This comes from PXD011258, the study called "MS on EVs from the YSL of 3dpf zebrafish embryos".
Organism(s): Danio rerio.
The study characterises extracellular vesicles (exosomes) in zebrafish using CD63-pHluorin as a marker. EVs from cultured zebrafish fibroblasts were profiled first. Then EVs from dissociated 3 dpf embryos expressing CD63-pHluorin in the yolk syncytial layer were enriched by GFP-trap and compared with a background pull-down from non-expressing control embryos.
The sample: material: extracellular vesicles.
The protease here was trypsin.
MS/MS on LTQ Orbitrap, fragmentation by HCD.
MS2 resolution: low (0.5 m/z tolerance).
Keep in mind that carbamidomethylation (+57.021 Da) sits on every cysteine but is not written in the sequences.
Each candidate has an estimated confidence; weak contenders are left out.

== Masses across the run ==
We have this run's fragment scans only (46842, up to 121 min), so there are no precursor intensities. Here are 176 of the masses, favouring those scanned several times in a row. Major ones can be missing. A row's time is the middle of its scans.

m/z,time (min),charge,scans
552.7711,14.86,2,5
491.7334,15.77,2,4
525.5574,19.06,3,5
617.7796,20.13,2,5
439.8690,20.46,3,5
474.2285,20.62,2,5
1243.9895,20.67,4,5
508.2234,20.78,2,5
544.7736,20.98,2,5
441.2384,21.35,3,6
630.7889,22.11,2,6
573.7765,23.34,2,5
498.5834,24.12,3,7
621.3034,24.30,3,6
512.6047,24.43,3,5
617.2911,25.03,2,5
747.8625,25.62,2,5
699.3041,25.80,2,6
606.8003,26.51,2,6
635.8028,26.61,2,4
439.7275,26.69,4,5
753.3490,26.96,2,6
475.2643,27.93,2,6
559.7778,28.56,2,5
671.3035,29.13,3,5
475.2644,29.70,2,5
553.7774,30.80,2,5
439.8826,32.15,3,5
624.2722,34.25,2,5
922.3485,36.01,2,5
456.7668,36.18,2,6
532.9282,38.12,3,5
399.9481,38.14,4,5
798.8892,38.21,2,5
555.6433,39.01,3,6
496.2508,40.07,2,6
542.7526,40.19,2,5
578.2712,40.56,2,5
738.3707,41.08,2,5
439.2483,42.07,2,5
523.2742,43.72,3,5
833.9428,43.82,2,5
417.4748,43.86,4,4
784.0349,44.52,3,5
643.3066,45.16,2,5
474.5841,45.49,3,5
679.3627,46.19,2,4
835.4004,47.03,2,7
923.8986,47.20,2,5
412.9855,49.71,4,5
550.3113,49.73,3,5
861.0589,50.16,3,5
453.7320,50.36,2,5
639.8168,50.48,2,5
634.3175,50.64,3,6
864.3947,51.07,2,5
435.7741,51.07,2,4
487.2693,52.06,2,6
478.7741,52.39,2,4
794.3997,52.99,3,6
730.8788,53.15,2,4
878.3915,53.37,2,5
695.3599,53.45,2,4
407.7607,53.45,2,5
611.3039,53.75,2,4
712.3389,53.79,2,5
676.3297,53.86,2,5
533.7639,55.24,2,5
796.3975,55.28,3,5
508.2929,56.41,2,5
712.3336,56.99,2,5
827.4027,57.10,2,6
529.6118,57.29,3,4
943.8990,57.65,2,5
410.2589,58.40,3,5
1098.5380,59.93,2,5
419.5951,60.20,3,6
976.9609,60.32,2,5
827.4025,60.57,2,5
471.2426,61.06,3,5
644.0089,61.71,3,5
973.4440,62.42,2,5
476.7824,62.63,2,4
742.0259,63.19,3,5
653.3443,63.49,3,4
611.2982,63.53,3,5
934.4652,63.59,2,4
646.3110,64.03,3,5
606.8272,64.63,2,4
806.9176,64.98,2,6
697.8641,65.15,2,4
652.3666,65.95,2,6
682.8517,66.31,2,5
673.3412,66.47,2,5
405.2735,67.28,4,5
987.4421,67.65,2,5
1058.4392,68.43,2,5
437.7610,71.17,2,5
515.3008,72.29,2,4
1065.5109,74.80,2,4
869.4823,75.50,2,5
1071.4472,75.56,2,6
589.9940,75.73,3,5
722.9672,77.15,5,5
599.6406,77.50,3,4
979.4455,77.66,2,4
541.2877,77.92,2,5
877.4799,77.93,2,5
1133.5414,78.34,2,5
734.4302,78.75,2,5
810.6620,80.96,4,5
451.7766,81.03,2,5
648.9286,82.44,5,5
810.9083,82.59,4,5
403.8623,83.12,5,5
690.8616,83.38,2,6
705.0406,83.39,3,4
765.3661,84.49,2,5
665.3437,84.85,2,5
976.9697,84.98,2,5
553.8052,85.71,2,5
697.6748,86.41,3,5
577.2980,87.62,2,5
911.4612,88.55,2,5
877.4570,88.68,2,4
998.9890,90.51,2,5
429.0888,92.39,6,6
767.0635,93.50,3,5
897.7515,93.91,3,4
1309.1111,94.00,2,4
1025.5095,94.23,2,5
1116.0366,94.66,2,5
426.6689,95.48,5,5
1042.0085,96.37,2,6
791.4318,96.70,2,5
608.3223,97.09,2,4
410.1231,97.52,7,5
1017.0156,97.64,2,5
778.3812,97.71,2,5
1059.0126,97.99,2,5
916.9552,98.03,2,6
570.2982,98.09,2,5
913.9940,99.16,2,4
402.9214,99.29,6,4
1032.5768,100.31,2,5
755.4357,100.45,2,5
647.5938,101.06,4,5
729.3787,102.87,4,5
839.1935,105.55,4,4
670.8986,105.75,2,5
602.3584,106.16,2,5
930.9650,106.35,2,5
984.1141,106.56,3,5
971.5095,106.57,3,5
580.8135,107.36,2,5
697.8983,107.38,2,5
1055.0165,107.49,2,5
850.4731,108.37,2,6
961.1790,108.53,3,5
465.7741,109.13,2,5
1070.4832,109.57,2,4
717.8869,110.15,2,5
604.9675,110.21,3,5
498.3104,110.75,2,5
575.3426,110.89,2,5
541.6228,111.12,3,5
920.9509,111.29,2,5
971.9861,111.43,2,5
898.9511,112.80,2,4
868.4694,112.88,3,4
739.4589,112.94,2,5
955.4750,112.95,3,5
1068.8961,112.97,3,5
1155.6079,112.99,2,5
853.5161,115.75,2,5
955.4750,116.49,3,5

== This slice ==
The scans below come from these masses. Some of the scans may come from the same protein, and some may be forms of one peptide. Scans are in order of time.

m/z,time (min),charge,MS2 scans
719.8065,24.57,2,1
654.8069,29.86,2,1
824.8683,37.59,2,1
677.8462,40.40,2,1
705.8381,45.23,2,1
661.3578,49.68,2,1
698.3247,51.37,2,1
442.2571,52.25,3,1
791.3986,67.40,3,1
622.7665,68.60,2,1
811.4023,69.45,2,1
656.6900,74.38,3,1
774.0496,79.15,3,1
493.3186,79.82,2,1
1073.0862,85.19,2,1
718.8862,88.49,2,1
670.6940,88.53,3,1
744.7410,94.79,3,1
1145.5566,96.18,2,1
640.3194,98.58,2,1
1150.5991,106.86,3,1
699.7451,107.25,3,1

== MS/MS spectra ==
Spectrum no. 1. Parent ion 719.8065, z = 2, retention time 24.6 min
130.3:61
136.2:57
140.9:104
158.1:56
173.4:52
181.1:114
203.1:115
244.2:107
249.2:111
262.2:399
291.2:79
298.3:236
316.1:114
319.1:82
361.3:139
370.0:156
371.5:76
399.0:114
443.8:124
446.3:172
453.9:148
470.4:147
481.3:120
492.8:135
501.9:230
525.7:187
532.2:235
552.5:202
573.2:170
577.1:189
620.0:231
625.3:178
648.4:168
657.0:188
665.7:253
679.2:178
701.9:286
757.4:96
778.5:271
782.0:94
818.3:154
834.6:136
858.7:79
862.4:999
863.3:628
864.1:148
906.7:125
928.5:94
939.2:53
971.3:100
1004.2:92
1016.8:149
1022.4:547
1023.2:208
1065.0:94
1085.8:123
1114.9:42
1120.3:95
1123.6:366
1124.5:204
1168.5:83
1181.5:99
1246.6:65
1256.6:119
Best hit: DSITCPTCQGSGR
Chance of being right: 90%
Other candidates: n/a
Fragment ions:
ion	m/z
y8	862.4
y8 13C	863.3
y9	1022.4
y10	1123.6
b3-H2O	298.3
y9 13C	1023.2
y10 13C	1124.5
b5	577.1
b2	203.1
b4-H2O	399.0
b3	316.1
b7-H2O	757.4
b10	1120.3
y3	319.1
b12-H2O	1246.6
y1-NH3	158.1

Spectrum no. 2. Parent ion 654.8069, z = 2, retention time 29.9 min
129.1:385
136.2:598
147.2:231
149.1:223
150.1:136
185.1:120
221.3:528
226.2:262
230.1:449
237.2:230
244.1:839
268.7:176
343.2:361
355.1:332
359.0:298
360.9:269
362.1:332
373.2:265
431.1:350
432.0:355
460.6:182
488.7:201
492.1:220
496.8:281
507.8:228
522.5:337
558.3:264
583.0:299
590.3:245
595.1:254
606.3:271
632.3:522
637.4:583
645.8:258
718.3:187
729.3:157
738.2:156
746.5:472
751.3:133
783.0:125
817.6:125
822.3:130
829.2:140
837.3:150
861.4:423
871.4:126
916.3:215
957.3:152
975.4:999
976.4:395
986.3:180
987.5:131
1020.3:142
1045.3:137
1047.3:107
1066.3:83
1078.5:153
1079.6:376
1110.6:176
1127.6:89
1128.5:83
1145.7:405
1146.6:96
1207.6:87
Best hit: YGINDNGTTEPK
Chance of being right: 99%
Other candidates: n/a
Fragment ions:
ion	m/z
y9	975.4
y2	244.1
b2	221.3
y6	632.3
y7	746.5
y8	861.4
y11	1145.7
y9 13C	976.4
y1-H2O	129.1
b4-NH3 or y8²⁺	431.1
y3	373.2
y5-NH3	558.3
y2-H2O	226.2
parent-H2O²⁺	645.8
y1	147.2
y7-NH3	729.3
b10-H2O	1047.3
y11 13C	1146.6
y11-H2O	1127.6

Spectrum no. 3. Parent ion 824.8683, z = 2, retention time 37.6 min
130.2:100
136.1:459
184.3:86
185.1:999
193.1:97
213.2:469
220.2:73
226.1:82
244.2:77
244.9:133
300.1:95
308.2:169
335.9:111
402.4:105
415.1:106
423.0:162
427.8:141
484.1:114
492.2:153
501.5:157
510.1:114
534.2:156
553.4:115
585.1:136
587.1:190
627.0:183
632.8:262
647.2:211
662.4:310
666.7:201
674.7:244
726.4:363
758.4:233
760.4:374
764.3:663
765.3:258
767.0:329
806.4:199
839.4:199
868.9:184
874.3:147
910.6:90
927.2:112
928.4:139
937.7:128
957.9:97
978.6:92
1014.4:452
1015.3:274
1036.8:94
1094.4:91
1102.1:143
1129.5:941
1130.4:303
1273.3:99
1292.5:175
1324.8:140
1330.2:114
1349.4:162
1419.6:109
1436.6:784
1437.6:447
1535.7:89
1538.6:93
Best hit: LVSGYDSYGNTCGQK
Chance of being right: 99%
Other candidates: n/a
Fragment ions:
ion	m/z
a2	185.1
y10	1129.5
y13	1436.6
y7	764.3
b2	213.2
Imm-Y	136.1
y9	1014.4
y13 13C	1437.6
y10 13C	1130.4
y9 13C	1015.3
y7 13C	765.3
y11	1292.5
y12	1349.4
y4	492.2
y8	927.2
y13-NH3	1419.6
b3	300.1
y14	1535.7

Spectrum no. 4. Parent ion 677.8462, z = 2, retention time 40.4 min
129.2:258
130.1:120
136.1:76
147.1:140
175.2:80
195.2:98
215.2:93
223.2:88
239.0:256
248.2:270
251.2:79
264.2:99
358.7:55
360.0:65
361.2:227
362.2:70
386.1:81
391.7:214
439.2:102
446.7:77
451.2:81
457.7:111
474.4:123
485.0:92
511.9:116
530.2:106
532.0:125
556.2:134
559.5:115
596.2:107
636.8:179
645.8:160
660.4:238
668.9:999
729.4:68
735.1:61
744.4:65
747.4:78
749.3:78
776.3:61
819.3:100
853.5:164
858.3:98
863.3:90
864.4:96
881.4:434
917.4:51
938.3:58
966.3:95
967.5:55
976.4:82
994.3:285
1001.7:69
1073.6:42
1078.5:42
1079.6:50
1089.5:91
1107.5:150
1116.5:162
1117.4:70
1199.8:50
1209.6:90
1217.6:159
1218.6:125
Best hit: HTDDSEPVILTK
Chance of being right: 99%
Other candidates: n/a
Fragment ions:
ion	m/z
parent-H2O²⁺	668.9
b8	881.4
b9	994.3
y2	248.2
b2	239.0
y3	361.2
y10	1116.5
y11	1217.6
b10	1107.5
y1	147.1
b5	556.2
y11 13C	1218.6
y4	474.4
b10-H2O	1089.5
b8-H2O	863.3
b9-H2O	976.4
b4-H2O	451.2
y3 13C	362.2
y10 13C	1117.4
a10	1079.6

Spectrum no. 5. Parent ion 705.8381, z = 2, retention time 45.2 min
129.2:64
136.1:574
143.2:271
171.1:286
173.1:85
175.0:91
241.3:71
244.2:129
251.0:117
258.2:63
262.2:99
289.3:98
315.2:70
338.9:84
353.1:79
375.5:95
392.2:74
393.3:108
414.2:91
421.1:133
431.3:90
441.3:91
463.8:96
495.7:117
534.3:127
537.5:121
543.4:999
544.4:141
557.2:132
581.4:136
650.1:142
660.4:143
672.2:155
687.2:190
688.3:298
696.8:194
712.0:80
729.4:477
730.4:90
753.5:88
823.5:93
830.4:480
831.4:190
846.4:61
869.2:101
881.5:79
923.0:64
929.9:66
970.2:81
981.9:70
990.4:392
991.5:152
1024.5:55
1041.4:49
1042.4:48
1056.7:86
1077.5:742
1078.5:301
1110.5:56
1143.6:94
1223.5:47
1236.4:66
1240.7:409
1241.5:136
Best hit: AVYSCTGEPALSR
Chance of being right: 99%
Other candidates: n/a
Fragment ions:
ion	m/z
y5	543.4
y10	1077.5
Imm-Y	136.1
y8	830.4
y7	729.4
y11	1240.7
y9	990.4
y10 13C	1078.5
b2	171.1
a2	143.2
parent-H2O²⁺	696.8
y8 13C	831.4
y6	672.2
y9 13C	991.5
y5 13C	544.4
y11 13C	1241.5
b4	421.1
y2-H2O	244.2
y9²⁺	495.7
a4	393.3
y2	262.2
y1	175.0
y7 13C	730.4
b12	1236.4
y11-NH3	1223.5

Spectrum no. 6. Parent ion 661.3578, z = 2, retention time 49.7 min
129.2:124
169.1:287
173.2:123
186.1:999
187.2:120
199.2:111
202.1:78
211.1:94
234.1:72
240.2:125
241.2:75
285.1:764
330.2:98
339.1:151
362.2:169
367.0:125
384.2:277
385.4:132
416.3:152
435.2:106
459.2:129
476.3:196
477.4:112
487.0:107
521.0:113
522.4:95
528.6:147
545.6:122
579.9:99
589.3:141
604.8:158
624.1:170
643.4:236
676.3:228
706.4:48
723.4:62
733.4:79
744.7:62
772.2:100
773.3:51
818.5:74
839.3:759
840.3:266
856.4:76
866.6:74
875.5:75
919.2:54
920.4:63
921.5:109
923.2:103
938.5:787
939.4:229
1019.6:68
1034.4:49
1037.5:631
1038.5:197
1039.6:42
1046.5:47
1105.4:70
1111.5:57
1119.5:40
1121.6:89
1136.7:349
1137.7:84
Best hit: GQVVVYSINSQK
Chance of being right: 99%
Other candidates: n/a
Fragment ions:
ion	m/z
b2	186.1
y8	938.5
b3	285.1
y7	839.3
y9	1037.5
y10	1136.7
b2-NH3	169.1
b4	384.2
y7 13C	840.3
y8 13C	939.4
y6	676.3
y9 13C	1038.5
y4	476.3
y3	362.2
y6²⁺	339.1
y5	589.3
y4-NH3	459.2
y8-NH3	921.5
y10 13C	1137.7
b7	733.4
a8	818.5
y8-H2O	920.4
y10-NH3	1119.5

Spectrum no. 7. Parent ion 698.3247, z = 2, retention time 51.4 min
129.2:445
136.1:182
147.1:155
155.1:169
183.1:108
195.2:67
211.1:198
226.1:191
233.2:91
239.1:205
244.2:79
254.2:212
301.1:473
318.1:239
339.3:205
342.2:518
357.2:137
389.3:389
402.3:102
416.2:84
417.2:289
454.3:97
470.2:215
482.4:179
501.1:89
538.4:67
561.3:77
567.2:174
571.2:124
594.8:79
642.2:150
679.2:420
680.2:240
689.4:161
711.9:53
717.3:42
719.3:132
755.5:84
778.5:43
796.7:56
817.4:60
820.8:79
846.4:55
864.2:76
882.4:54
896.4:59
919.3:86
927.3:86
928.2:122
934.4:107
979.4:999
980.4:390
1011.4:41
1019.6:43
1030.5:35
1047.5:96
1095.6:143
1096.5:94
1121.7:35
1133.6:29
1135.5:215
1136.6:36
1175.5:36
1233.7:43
Best hit: YPGVPSYSEDPGK
Chance of being right: 98%
Other candidates: n/a
Fragment ions:
ion	m/z
y9	979.4
y3	301.1
y1-H2O	129.2
a4 or y7-H2O²⁺	389.3
b4	417.2
b3	318.1
y11	1135.5
parent-H2O²⁺	689.4
y1	147.1
a2	233.2
y4	416.2
y8	882.4
y11 13C	1136.6

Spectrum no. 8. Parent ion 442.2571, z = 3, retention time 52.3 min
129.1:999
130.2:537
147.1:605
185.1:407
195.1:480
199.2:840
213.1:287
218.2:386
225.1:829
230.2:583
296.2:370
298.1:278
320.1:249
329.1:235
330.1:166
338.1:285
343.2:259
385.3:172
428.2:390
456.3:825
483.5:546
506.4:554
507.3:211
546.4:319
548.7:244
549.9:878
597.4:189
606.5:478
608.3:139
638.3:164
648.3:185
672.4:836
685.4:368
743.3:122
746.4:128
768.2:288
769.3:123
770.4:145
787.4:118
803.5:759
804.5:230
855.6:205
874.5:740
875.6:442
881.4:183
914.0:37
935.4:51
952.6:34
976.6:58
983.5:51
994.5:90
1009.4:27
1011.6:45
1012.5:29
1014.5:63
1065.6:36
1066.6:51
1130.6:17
Best hit: LISHAGSLTNLAK
Chance of being right: 99%
Other candidates: n/a
Fragment ions:
ion	m/z
y1-H2O	129.1
y11²⁺	549.9
a2	199.2
y8	803.5
y9	874.5
y1	147.1
y10²⁺	506.4
y12²⁺	606.5
y9 13C	875.6
y2	218.2
b3-H2O	296.2
y5	546.4
y10³⁺	338.1
y8 13C	804.5
y12-H2O²⁺	597.4
b7-H2O	648.3
y7	746.4
b10	994.5
b10-H2O	976.6
y10	1011.6
y10 13C	1012.5

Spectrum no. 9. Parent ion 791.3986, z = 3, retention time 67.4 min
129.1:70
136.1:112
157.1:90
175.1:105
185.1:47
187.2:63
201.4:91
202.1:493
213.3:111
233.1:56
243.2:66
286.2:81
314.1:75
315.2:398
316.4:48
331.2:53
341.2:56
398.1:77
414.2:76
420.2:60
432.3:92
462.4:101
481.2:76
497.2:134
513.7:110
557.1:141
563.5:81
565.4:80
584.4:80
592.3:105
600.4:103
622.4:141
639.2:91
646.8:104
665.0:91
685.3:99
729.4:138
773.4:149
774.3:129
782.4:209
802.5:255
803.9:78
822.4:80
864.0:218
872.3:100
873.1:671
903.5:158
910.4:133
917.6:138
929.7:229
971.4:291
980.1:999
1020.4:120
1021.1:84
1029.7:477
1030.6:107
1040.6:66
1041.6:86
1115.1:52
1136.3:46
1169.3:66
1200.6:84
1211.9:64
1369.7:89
Best hit: SNIVTIGTEGSICHTPVTTGTAR
Chance of being right: 99%
Other candidates: n/a
Fragment ions:
ion	m/z
y19²⁺	980.1
y17²⁺	873.1
b2	202.1
y20²⁺	1029.7
b3	315.2
y8	802.5
y18²⁺	929.7
y17-H2O²⁺	864.0
y9	903.5
y14²⁺	729.4
b5-H2O	497.2
y1	175.1
b7	685.3
y1-H2O	157.1
b11-H2O	1041.6
y11	1200.6
y16³⁺	563.5
b4	414.2
y10	1040.6
b2-NH3	185.1

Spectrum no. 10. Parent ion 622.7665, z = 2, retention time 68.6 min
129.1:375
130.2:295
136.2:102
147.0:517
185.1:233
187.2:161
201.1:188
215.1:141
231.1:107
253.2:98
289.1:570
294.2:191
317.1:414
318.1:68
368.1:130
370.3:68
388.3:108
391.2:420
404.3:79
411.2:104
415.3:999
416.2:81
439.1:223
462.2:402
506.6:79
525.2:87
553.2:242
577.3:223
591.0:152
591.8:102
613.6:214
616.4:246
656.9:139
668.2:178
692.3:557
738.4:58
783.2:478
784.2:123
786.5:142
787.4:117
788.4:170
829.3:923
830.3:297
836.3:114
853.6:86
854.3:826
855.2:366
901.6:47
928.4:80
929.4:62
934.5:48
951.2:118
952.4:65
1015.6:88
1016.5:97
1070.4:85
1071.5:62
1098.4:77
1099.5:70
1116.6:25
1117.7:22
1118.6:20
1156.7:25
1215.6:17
Best hit: QTWEENYM(+15.99)K
Chance of being right: 95%
Other candidates: n/a
Fragment ions:
ion	m/z
y6²⁺	415.3
y6	829.3
y1	147.0
y1-H2O	129.1
y6 13C	830.3
y3-H2O	439.1
parent-H2O²⁺	613.6
y2	294.2
b6	788.4
b7	951.2
a3	388.3
Imm-Y	136.2
y7	1015.6
b7 13C	952.4
b7-NH3	934.5
y8	1116.6
y8 13C	1117.7

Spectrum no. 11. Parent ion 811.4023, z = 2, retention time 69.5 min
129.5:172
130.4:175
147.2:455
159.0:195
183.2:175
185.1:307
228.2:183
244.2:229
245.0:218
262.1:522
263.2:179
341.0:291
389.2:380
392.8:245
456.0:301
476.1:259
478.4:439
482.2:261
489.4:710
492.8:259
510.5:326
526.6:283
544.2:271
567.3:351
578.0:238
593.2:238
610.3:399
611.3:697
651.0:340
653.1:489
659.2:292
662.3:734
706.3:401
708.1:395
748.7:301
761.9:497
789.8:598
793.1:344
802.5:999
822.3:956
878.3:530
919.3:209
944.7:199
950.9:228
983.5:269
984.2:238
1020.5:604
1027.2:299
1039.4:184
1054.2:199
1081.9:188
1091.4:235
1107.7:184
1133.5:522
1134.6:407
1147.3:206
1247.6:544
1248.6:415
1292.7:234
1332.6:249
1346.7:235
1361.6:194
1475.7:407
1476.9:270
Best hit: no confident match

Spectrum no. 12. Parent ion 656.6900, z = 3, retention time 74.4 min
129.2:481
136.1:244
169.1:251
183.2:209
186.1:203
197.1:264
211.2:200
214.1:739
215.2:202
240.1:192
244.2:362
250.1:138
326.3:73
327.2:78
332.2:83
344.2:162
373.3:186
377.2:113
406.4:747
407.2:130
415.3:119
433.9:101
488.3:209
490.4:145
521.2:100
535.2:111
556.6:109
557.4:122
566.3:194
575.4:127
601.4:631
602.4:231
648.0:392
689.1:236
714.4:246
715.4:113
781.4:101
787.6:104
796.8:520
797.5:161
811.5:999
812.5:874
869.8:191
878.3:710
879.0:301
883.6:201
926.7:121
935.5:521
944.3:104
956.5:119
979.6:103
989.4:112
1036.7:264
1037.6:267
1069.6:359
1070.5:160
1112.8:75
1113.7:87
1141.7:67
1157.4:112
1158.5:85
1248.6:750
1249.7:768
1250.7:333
Best hit: VNYSQKPDGPAPIIDVVR
Chance of being right: 99%
Other candidates: n/a
Fragment ions:
ion	m/z
y7	811.5
y12	1248.6
y7²⁺	406.4
b2	214.1
y16²⁺	878.3
y5	601.4
y15²⁺	796.8
y10	1036.7
b2-NH3	197.1
y6	714.4
Imm-Y	136.1
y13²⁺	689.1
y5 13C	602.4
y4	488.3
a2	186.1
y3	373.3
y9²⁺	490.4
b3	377.2
y6 13C	715.4
b9	989.4
b11	1157.4
y9	979.6
b11 13C	1158.5

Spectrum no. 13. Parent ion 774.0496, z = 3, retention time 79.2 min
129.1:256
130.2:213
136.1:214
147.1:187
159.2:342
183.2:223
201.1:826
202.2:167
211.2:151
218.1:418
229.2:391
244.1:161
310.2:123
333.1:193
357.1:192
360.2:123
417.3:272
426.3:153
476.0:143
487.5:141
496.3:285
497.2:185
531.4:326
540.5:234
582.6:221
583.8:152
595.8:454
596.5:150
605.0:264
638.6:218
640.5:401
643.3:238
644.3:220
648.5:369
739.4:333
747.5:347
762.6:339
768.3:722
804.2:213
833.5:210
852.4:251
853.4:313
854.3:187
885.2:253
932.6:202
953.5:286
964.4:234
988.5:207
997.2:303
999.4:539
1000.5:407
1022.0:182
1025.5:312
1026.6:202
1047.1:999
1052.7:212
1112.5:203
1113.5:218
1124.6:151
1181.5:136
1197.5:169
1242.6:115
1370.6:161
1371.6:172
Best hit: EVVEKEHVEEINELFYDAK
Chance of being right: 99%
Other candidates: n/a
Fragment ions:
ion	m/z
a2	201.1
parent-H2O³⁺	768.3
y8	999.4
b10-H2O²⁺	595.8
y2	218.1
y8 13C	1000.5
b2	229.2
b9-H2O²⁺	531.4
y16²⁺	997.2
y4	496.3
b10²⁺	605.0
y1-H2O	129.1
y5	643.3
b9²⁺	540.5
Imm-Y	136.1
y13²⁺	804.2
b7-H2O	833.5
y9	1112.5
y15²⁺	932.6
y3	333.1
y1	147.1
y11 13C	1371.6
y11	1370.6
b7²⁺	426.3
b2-H2O	211.2
b8²⁺	476.0
b3-H2O	310.2

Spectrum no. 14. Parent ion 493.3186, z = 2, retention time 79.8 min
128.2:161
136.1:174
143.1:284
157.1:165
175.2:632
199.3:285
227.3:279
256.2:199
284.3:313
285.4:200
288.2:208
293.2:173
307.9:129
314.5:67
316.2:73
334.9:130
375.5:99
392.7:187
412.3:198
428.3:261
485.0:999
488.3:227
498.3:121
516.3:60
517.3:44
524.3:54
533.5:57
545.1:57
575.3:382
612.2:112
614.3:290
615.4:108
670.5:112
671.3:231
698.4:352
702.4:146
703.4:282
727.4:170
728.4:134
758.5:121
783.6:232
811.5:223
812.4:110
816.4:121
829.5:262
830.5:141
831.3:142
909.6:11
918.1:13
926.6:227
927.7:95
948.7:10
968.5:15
Best hit: RAFLPILR
Chance of being right: 99%
Other candidates: n/a
Fragment ions:
ion	m/z
y1	175.2
b6	698.4
b5-H2O²⁺	284.3
y7	829.5
b4	488.3
b7	811.5
y2	288.2
y1-H2O	157.1
y7 13C	830.5
y4	498.3
y6	758.5
b7 13C	812.4

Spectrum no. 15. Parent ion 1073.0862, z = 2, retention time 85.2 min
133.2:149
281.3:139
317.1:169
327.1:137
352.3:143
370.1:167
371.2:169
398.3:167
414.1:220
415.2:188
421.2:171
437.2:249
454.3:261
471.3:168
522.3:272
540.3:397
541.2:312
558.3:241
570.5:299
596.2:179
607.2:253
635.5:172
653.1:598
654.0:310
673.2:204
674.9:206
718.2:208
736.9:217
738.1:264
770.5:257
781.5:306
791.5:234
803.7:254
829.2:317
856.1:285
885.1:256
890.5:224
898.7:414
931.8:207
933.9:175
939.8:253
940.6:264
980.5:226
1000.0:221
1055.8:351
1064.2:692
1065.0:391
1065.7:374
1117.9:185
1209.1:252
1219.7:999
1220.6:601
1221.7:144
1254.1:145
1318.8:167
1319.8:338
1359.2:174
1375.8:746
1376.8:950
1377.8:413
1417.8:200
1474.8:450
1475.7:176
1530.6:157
Best hit: (+42.01)-VNNTSLVGVGYTQSLRPGIK
Chance of being right: 85%
Other candidates: n/a
Fragment ions:
ion	m/z
y11	1219.7
y13	1375.8
parent-H2O²⁺	1064.2
y11 13C	1220.6
y14	1474.8
y8	898.7
b5-H2O	540.3
y5	570.5
y14²⁺	738.1
b4-NH3	454.3
b7 or y7	770.5
b5	558.3
y4	414.1
y14 13C	1475.7
y3	317.1
b4	471.3
b3	370.1
y12	1318.8
b3-H2O	352.3

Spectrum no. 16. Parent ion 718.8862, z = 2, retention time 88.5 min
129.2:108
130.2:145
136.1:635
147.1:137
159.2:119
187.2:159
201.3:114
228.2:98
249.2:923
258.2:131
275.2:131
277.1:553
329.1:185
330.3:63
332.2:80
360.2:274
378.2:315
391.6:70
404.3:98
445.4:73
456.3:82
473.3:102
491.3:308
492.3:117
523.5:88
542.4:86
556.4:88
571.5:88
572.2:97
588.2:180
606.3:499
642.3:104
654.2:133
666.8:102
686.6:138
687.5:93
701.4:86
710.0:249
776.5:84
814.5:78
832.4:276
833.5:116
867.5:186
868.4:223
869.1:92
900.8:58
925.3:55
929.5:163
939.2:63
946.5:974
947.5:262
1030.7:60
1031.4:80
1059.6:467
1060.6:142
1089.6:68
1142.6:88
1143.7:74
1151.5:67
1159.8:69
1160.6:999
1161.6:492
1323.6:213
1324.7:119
Best hit: IYTLNLLDSEQK
Chance of being right: 99%
Other candidates: n/a
Fragment ions:
ion	m/z
y10	1160.6
y8	946.5
a2	249.2
Imm-Y	136.1
b2	277.1
y5	606.3
y10 13C	1161.6
y9	1059.6
b3	378.2
b4 or y4	491.3
y7	832.4
b3-H2O	360.2
y8 13C	947.5
parent-H2O²⁺	710.0
y11	1323.6
b5-NH3 or y5-H2O	588.2
b8-NH3 or y8-NH3	929.5
y9 13C	1060.6
y1	147.1
y2-NH3	258.2
y2	275.2
y11 13C	1324.7
y7 13C	833.5
b4-H2O	473.3
y3	404.3
y10-H2O	1142.6
b6-NH3 or y6-H2O	701.4

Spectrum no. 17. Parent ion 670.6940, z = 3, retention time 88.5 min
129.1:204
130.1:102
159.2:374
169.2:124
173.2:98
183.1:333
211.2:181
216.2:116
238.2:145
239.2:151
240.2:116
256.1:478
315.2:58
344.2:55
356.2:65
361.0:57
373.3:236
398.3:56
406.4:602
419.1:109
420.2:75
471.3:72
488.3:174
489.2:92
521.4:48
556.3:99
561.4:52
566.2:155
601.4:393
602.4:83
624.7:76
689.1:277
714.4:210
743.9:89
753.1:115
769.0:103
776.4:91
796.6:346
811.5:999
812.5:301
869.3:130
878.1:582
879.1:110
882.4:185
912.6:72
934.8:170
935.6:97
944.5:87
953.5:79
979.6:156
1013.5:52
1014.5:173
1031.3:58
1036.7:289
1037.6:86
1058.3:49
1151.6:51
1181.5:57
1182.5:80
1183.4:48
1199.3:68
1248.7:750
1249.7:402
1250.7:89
Against scan 12, this peptide measures about 42.01 Da heavier. Recurring here: that scan's y7, y7²⁺, y9, y10, y12, y13²⁺, y15²⁺ and y16²⁺. Shifted by that mass: scan 12's b2 to 256.1, b3 to 419.1, b9 to 1031.3.
Best hit: (+42.01)-VNYSQKPDGPAPIIDVVR
Chance of being right: 75%
Other candidates: n/a
Fragment ions:
ion	m/z
y7	811.5
y12	1248.7
y7²⁺	406.4
y16²⁺	878.1
b2	256.1
y12 13C	1249.7
y5	601.4
y15²⁺	796.6
y7 13C	812.5
y10	1036.7
y13²⁺	689.1
y3	373.3
y6	714.4
y8	882.4
y4	488.3
b9-NH3	1014.5
y17²⁺	934.8
y9	979.6
b2-NH3	239.2
b2-H2O	238.2
y14²⁺ or b14-H2O²⁺	753.1
b3	419.1
y10 13C	1037.6
y5 13C	602.4
b11-NH3	1182.5
y12²⁺	624.7
y4-NH3	471.3
y3-NH3	356.2
b9	1031.3
b11-H2O	1181.5
b9-H2O	1013.5
y11	1151.6
b11-NH3 13C	1183.4

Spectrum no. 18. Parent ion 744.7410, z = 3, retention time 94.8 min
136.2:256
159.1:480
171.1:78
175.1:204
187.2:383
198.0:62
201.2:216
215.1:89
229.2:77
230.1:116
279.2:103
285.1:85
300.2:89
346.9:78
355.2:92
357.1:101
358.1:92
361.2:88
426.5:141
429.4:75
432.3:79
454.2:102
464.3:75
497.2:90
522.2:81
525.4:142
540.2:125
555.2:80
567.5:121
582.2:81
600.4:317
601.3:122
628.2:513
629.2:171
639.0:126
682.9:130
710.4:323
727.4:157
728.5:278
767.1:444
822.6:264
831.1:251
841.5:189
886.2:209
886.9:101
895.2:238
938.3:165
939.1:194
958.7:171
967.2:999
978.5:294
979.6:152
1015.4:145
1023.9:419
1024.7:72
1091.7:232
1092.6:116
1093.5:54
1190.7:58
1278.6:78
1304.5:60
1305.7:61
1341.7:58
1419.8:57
Best hit: SVIGSQQLDNVIHIQPLSQR
Chance of being right: 99%
Other candidates: n/a
Fragment ions:
ion	m/z
y17²⁺	967.2
b12²⁺	628.2
a2	159.1
y13²⁺	767.1
y18²⁺	1023.9
b2	187.2
y12²⁺	710.4
y5	600.4
y8	978.5
y6	728.5
y14²⁺	831.1
y15²⁺	895.2
y9	1091.7
y15-H2O²⁺	886.2
y1	175.1
y7	841.5
y16²⁺	938.3
y8 13C	979.6
y18³⁺	682.9
y5 13C	601.3
y9 13C	1092.6
b4	357.1
b3	300.2
y2-H2O	285.1
b10²⁺	522.2
b6-NH3	555.2
y10	1190.7
y12	1419.8

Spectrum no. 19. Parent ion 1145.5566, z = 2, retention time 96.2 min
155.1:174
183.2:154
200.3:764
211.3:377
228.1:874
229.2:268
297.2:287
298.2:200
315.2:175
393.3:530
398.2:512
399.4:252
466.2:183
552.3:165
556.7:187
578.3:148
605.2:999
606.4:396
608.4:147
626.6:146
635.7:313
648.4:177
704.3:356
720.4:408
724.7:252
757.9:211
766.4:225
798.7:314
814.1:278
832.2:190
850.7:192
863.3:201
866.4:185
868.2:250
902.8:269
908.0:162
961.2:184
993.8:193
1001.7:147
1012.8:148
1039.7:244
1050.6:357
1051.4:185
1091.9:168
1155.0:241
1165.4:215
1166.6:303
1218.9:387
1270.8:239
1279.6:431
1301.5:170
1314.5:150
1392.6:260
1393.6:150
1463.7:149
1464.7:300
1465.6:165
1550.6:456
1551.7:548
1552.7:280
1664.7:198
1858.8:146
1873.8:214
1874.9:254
Best hit: NISTPIISANLDTNDDPDFAR as its M+1 isotope
Chance of being right: 98%
Other candidates: n/a
Fragment ions:
ion	m/z
y5	605.2
b2	228.1
a2	200.3
b15-H2O	1551.7
y3	393.3
b4-H2O	398.2
y14	1550.6
y6	720.4
y5 13C	606.4
y9	1050.6
b3-H2O	297.2
y12	1392.6
y17 13C	1874.9
y10	1165.4
y17	1873.8
y9 13C	1051.4
b3	315.2
y12 13C	1393.6
y13	1463.7
b6-H2O	608.4

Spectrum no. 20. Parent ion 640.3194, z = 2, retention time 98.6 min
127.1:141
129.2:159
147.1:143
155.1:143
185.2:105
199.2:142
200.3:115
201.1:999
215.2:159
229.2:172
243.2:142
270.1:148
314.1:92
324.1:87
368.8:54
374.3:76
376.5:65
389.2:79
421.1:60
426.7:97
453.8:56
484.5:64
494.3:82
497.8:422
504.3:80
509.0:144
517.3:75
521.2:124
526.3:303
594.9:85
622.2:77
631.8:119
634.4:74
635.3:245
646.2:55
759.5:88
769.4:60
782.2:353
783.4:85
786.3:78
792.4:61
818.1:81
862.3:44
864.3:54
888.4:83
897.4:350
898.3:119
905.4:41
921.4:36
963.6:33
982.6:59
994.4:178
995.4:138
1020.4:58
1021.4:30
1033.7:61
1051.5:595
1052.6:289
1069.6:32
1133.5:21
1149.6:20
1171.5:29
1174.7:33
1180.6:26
Best hit: DIGPDFNFNLK
Chance of being right: 99%
Other candidates: n/a
Fragment ions:
ion	m/z
a2	201.1
y9	1051.5
y8²⁺	497.8
y6	782.2
y7	897.4
y9²⁺	526.3
y9 13C	1052.6
y5	635.3
y8	994.4
b2	229.2
y1	147.1
y2-NH3	243.2
y8 13C	995.4
y4	521.2
y7 13C	898.3
y6 13C	783.4
b8-H2O	888.4
y4-NH3	504.3
y3	374.3
y9-H2O²⁺	517.3
b9	1020.4
b9 13C	1021.4
b10	1133.5

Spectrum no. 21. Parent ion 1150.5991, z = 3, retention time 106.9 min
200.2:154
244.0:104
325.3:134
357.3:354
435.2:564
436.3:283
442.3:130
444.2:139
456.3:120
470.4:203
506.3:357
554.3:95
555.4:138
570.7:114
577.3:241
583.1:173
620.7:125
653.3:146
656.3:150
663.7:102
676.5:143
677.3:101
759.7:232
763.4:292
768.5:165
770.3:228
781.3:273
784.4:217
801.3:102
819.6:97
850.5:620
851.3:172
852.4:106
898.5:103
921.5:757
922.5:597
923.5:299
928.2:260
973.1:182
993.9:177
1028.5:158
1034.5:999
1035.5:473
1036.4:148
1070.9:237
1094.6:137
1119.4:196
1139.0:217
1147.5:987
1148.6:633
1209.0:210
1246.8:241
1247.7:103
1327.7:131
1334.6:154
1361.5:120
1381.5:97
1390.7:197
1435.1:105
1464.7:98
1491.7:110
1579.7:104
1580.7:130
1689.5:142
Best hit: IENILSEKPQVTQVYSDDGSVIIASSVAAPYR
Chance of being right: 99%
Other candidates: n/a
Fragment ions:
ion	m/z
y10	1034.5
y11	1147.5
y9	921.5
y11 13C	1148.6
y8	850.5
y3	435.2
y10 13C	1035.5
y4	506.3
b3	357.3
y7	763.4
y5	577.3
y12	1246.8
b22²⁺	1209.0
b4	470.4
y14 or y26²⁺	1390.7
b17²⁺	973.1
y8 13C	851.3
b6-NH3	653.3
y6	676.5
a5	555.4
a4	442.3
b14	1579.7
y12 13C	1247.7

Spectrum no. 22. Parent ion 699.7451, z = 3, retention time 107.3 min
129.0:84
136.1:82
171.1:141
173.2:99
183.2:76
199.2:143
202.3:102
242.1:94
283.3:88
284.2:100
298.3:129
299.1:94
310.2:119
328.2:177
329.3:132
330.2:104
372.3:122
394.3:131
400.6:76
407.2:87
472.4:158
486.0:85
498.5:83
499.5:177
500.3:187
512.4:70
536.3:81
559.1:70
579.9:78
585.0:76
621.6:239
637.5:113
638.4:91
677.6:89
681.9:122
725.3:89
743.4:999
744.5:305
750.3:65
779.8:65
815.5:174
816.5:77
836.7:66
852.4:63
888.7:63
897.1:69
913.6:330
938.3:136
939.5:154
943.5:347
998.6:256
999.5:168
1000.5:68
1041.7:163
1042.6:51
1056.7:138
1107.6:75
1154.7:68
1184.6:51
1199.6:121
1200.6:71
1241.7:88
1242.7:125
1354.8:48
Best hit: GIVHPTPIQIQGIPTILSGR
Chance of being right: 90%
Other candidates: n/a
Fragment ions:
ion	m/z
y7	743.4
b9	943.5
y9	913.6
y7 13C	744.5
b12²⁺	621.6
b8	815.5
y10	1041.7
b9²⁺	472.4
b2	171.1
b10	1056.7
y7²⁺	372.3
a3	242.1
b12	1241.7
b4	407.2
b8 13C	816.5
y10-H2O²⁺	512.4
y11	1154.7
b11	1184.6
y10 13C	1042.6
b13	1354.8

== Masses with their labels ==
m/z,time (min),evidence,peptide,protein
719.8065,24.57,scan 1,DSITCPTCQGSGR,tmem106c
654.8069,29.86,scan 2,YGINDNGTTEPK,polr3a
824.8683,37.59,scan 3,LVSGYDSYGNTCGQK,slc44a1a
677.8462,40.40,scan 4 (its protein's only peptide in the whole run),HTDDSEPVILTK,fam234a (rests on one peptide)
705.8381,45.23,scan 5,AVYSCTGEPALSR,polr3a
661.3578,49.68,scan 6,GQVVVYSINSQK,itga2.2
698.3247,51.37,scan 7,YPGVPSYSEDPGK,pon2
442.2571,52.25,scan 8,LISHAGSLTNLAK,nop56
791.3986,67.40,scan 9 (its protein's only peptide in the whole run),SNIVTIGTEGSICHTPVTTGTAR,fras1 (rests on one peptide)
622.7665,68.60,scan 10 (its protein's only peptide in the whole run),QTWEENYM(+15.99)K,cep131 (rests on one peptide)
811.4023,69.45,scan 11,unlabelled,-
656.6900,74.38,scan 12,VNYSQKPDGPAPIIDVVR,rpl27a
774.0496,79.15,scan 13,EVVEKEHVEEINELFYDAK,ruvbl1
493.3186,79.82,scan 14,RAFLPILR,smarca4a
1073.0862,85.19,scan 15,(+42.01)-VNNTSLVGVGYTQSLRPGIK,vdac2
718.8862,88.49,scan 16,IYTLNLLDSEQK,pon2
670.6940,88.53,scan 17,(+42.01)-VNYSQKPDGPAPIIDVVR (uncertain),"rpl27a, if the peptide is right"
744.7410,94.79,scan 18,SVIGSQQLDNVIHIQPLSQR,tmem106c
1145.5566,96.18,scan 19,NISTPIISANLDTNDDPDFAR as its M+1 isotope,polr3a
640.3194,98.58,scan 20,DIGPDFNFNLK,itga2.2
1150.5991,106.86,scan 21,IENILSEKPQVTQVYSDDGSVIIASSVAAPYR,pon2
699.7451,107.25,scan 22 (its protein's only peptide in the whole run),GIVHPTPIQIQGIPTILSGR,Probable ATP-dependent RNA helicase DDX41 (A0AC58H8X8) (rests on one peptide)

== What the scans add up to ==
- Scans 1 and 18: 2 peptides of Transmembrane protein 106C isoform X1 (tmem106c, A0AC58IKP1). These scans cover residues 55-67 and 172-191 of its 275 residues.
- Scans 2, 5 and 19: 3 peptides of DNA-directed RNA polymerase subunit (polr3a, A0A8M9PWI3). These scans cover residues 930-942, 999-1010 and 1091-1111 of its 1402 residues.
- Scans 6 and 20: 2 peptides of Integrin alpha-2 isoform X1 (itga2.2, F1QC06). These scans cover residues 465-476 and 971-981 of its 1197 residues.
- Scans 7, 16 and 21: 3 peptides of Paraoxonase (pon2, Q6NXA5). These scans cover residues 71-95 and 306-337 of its 355 residues.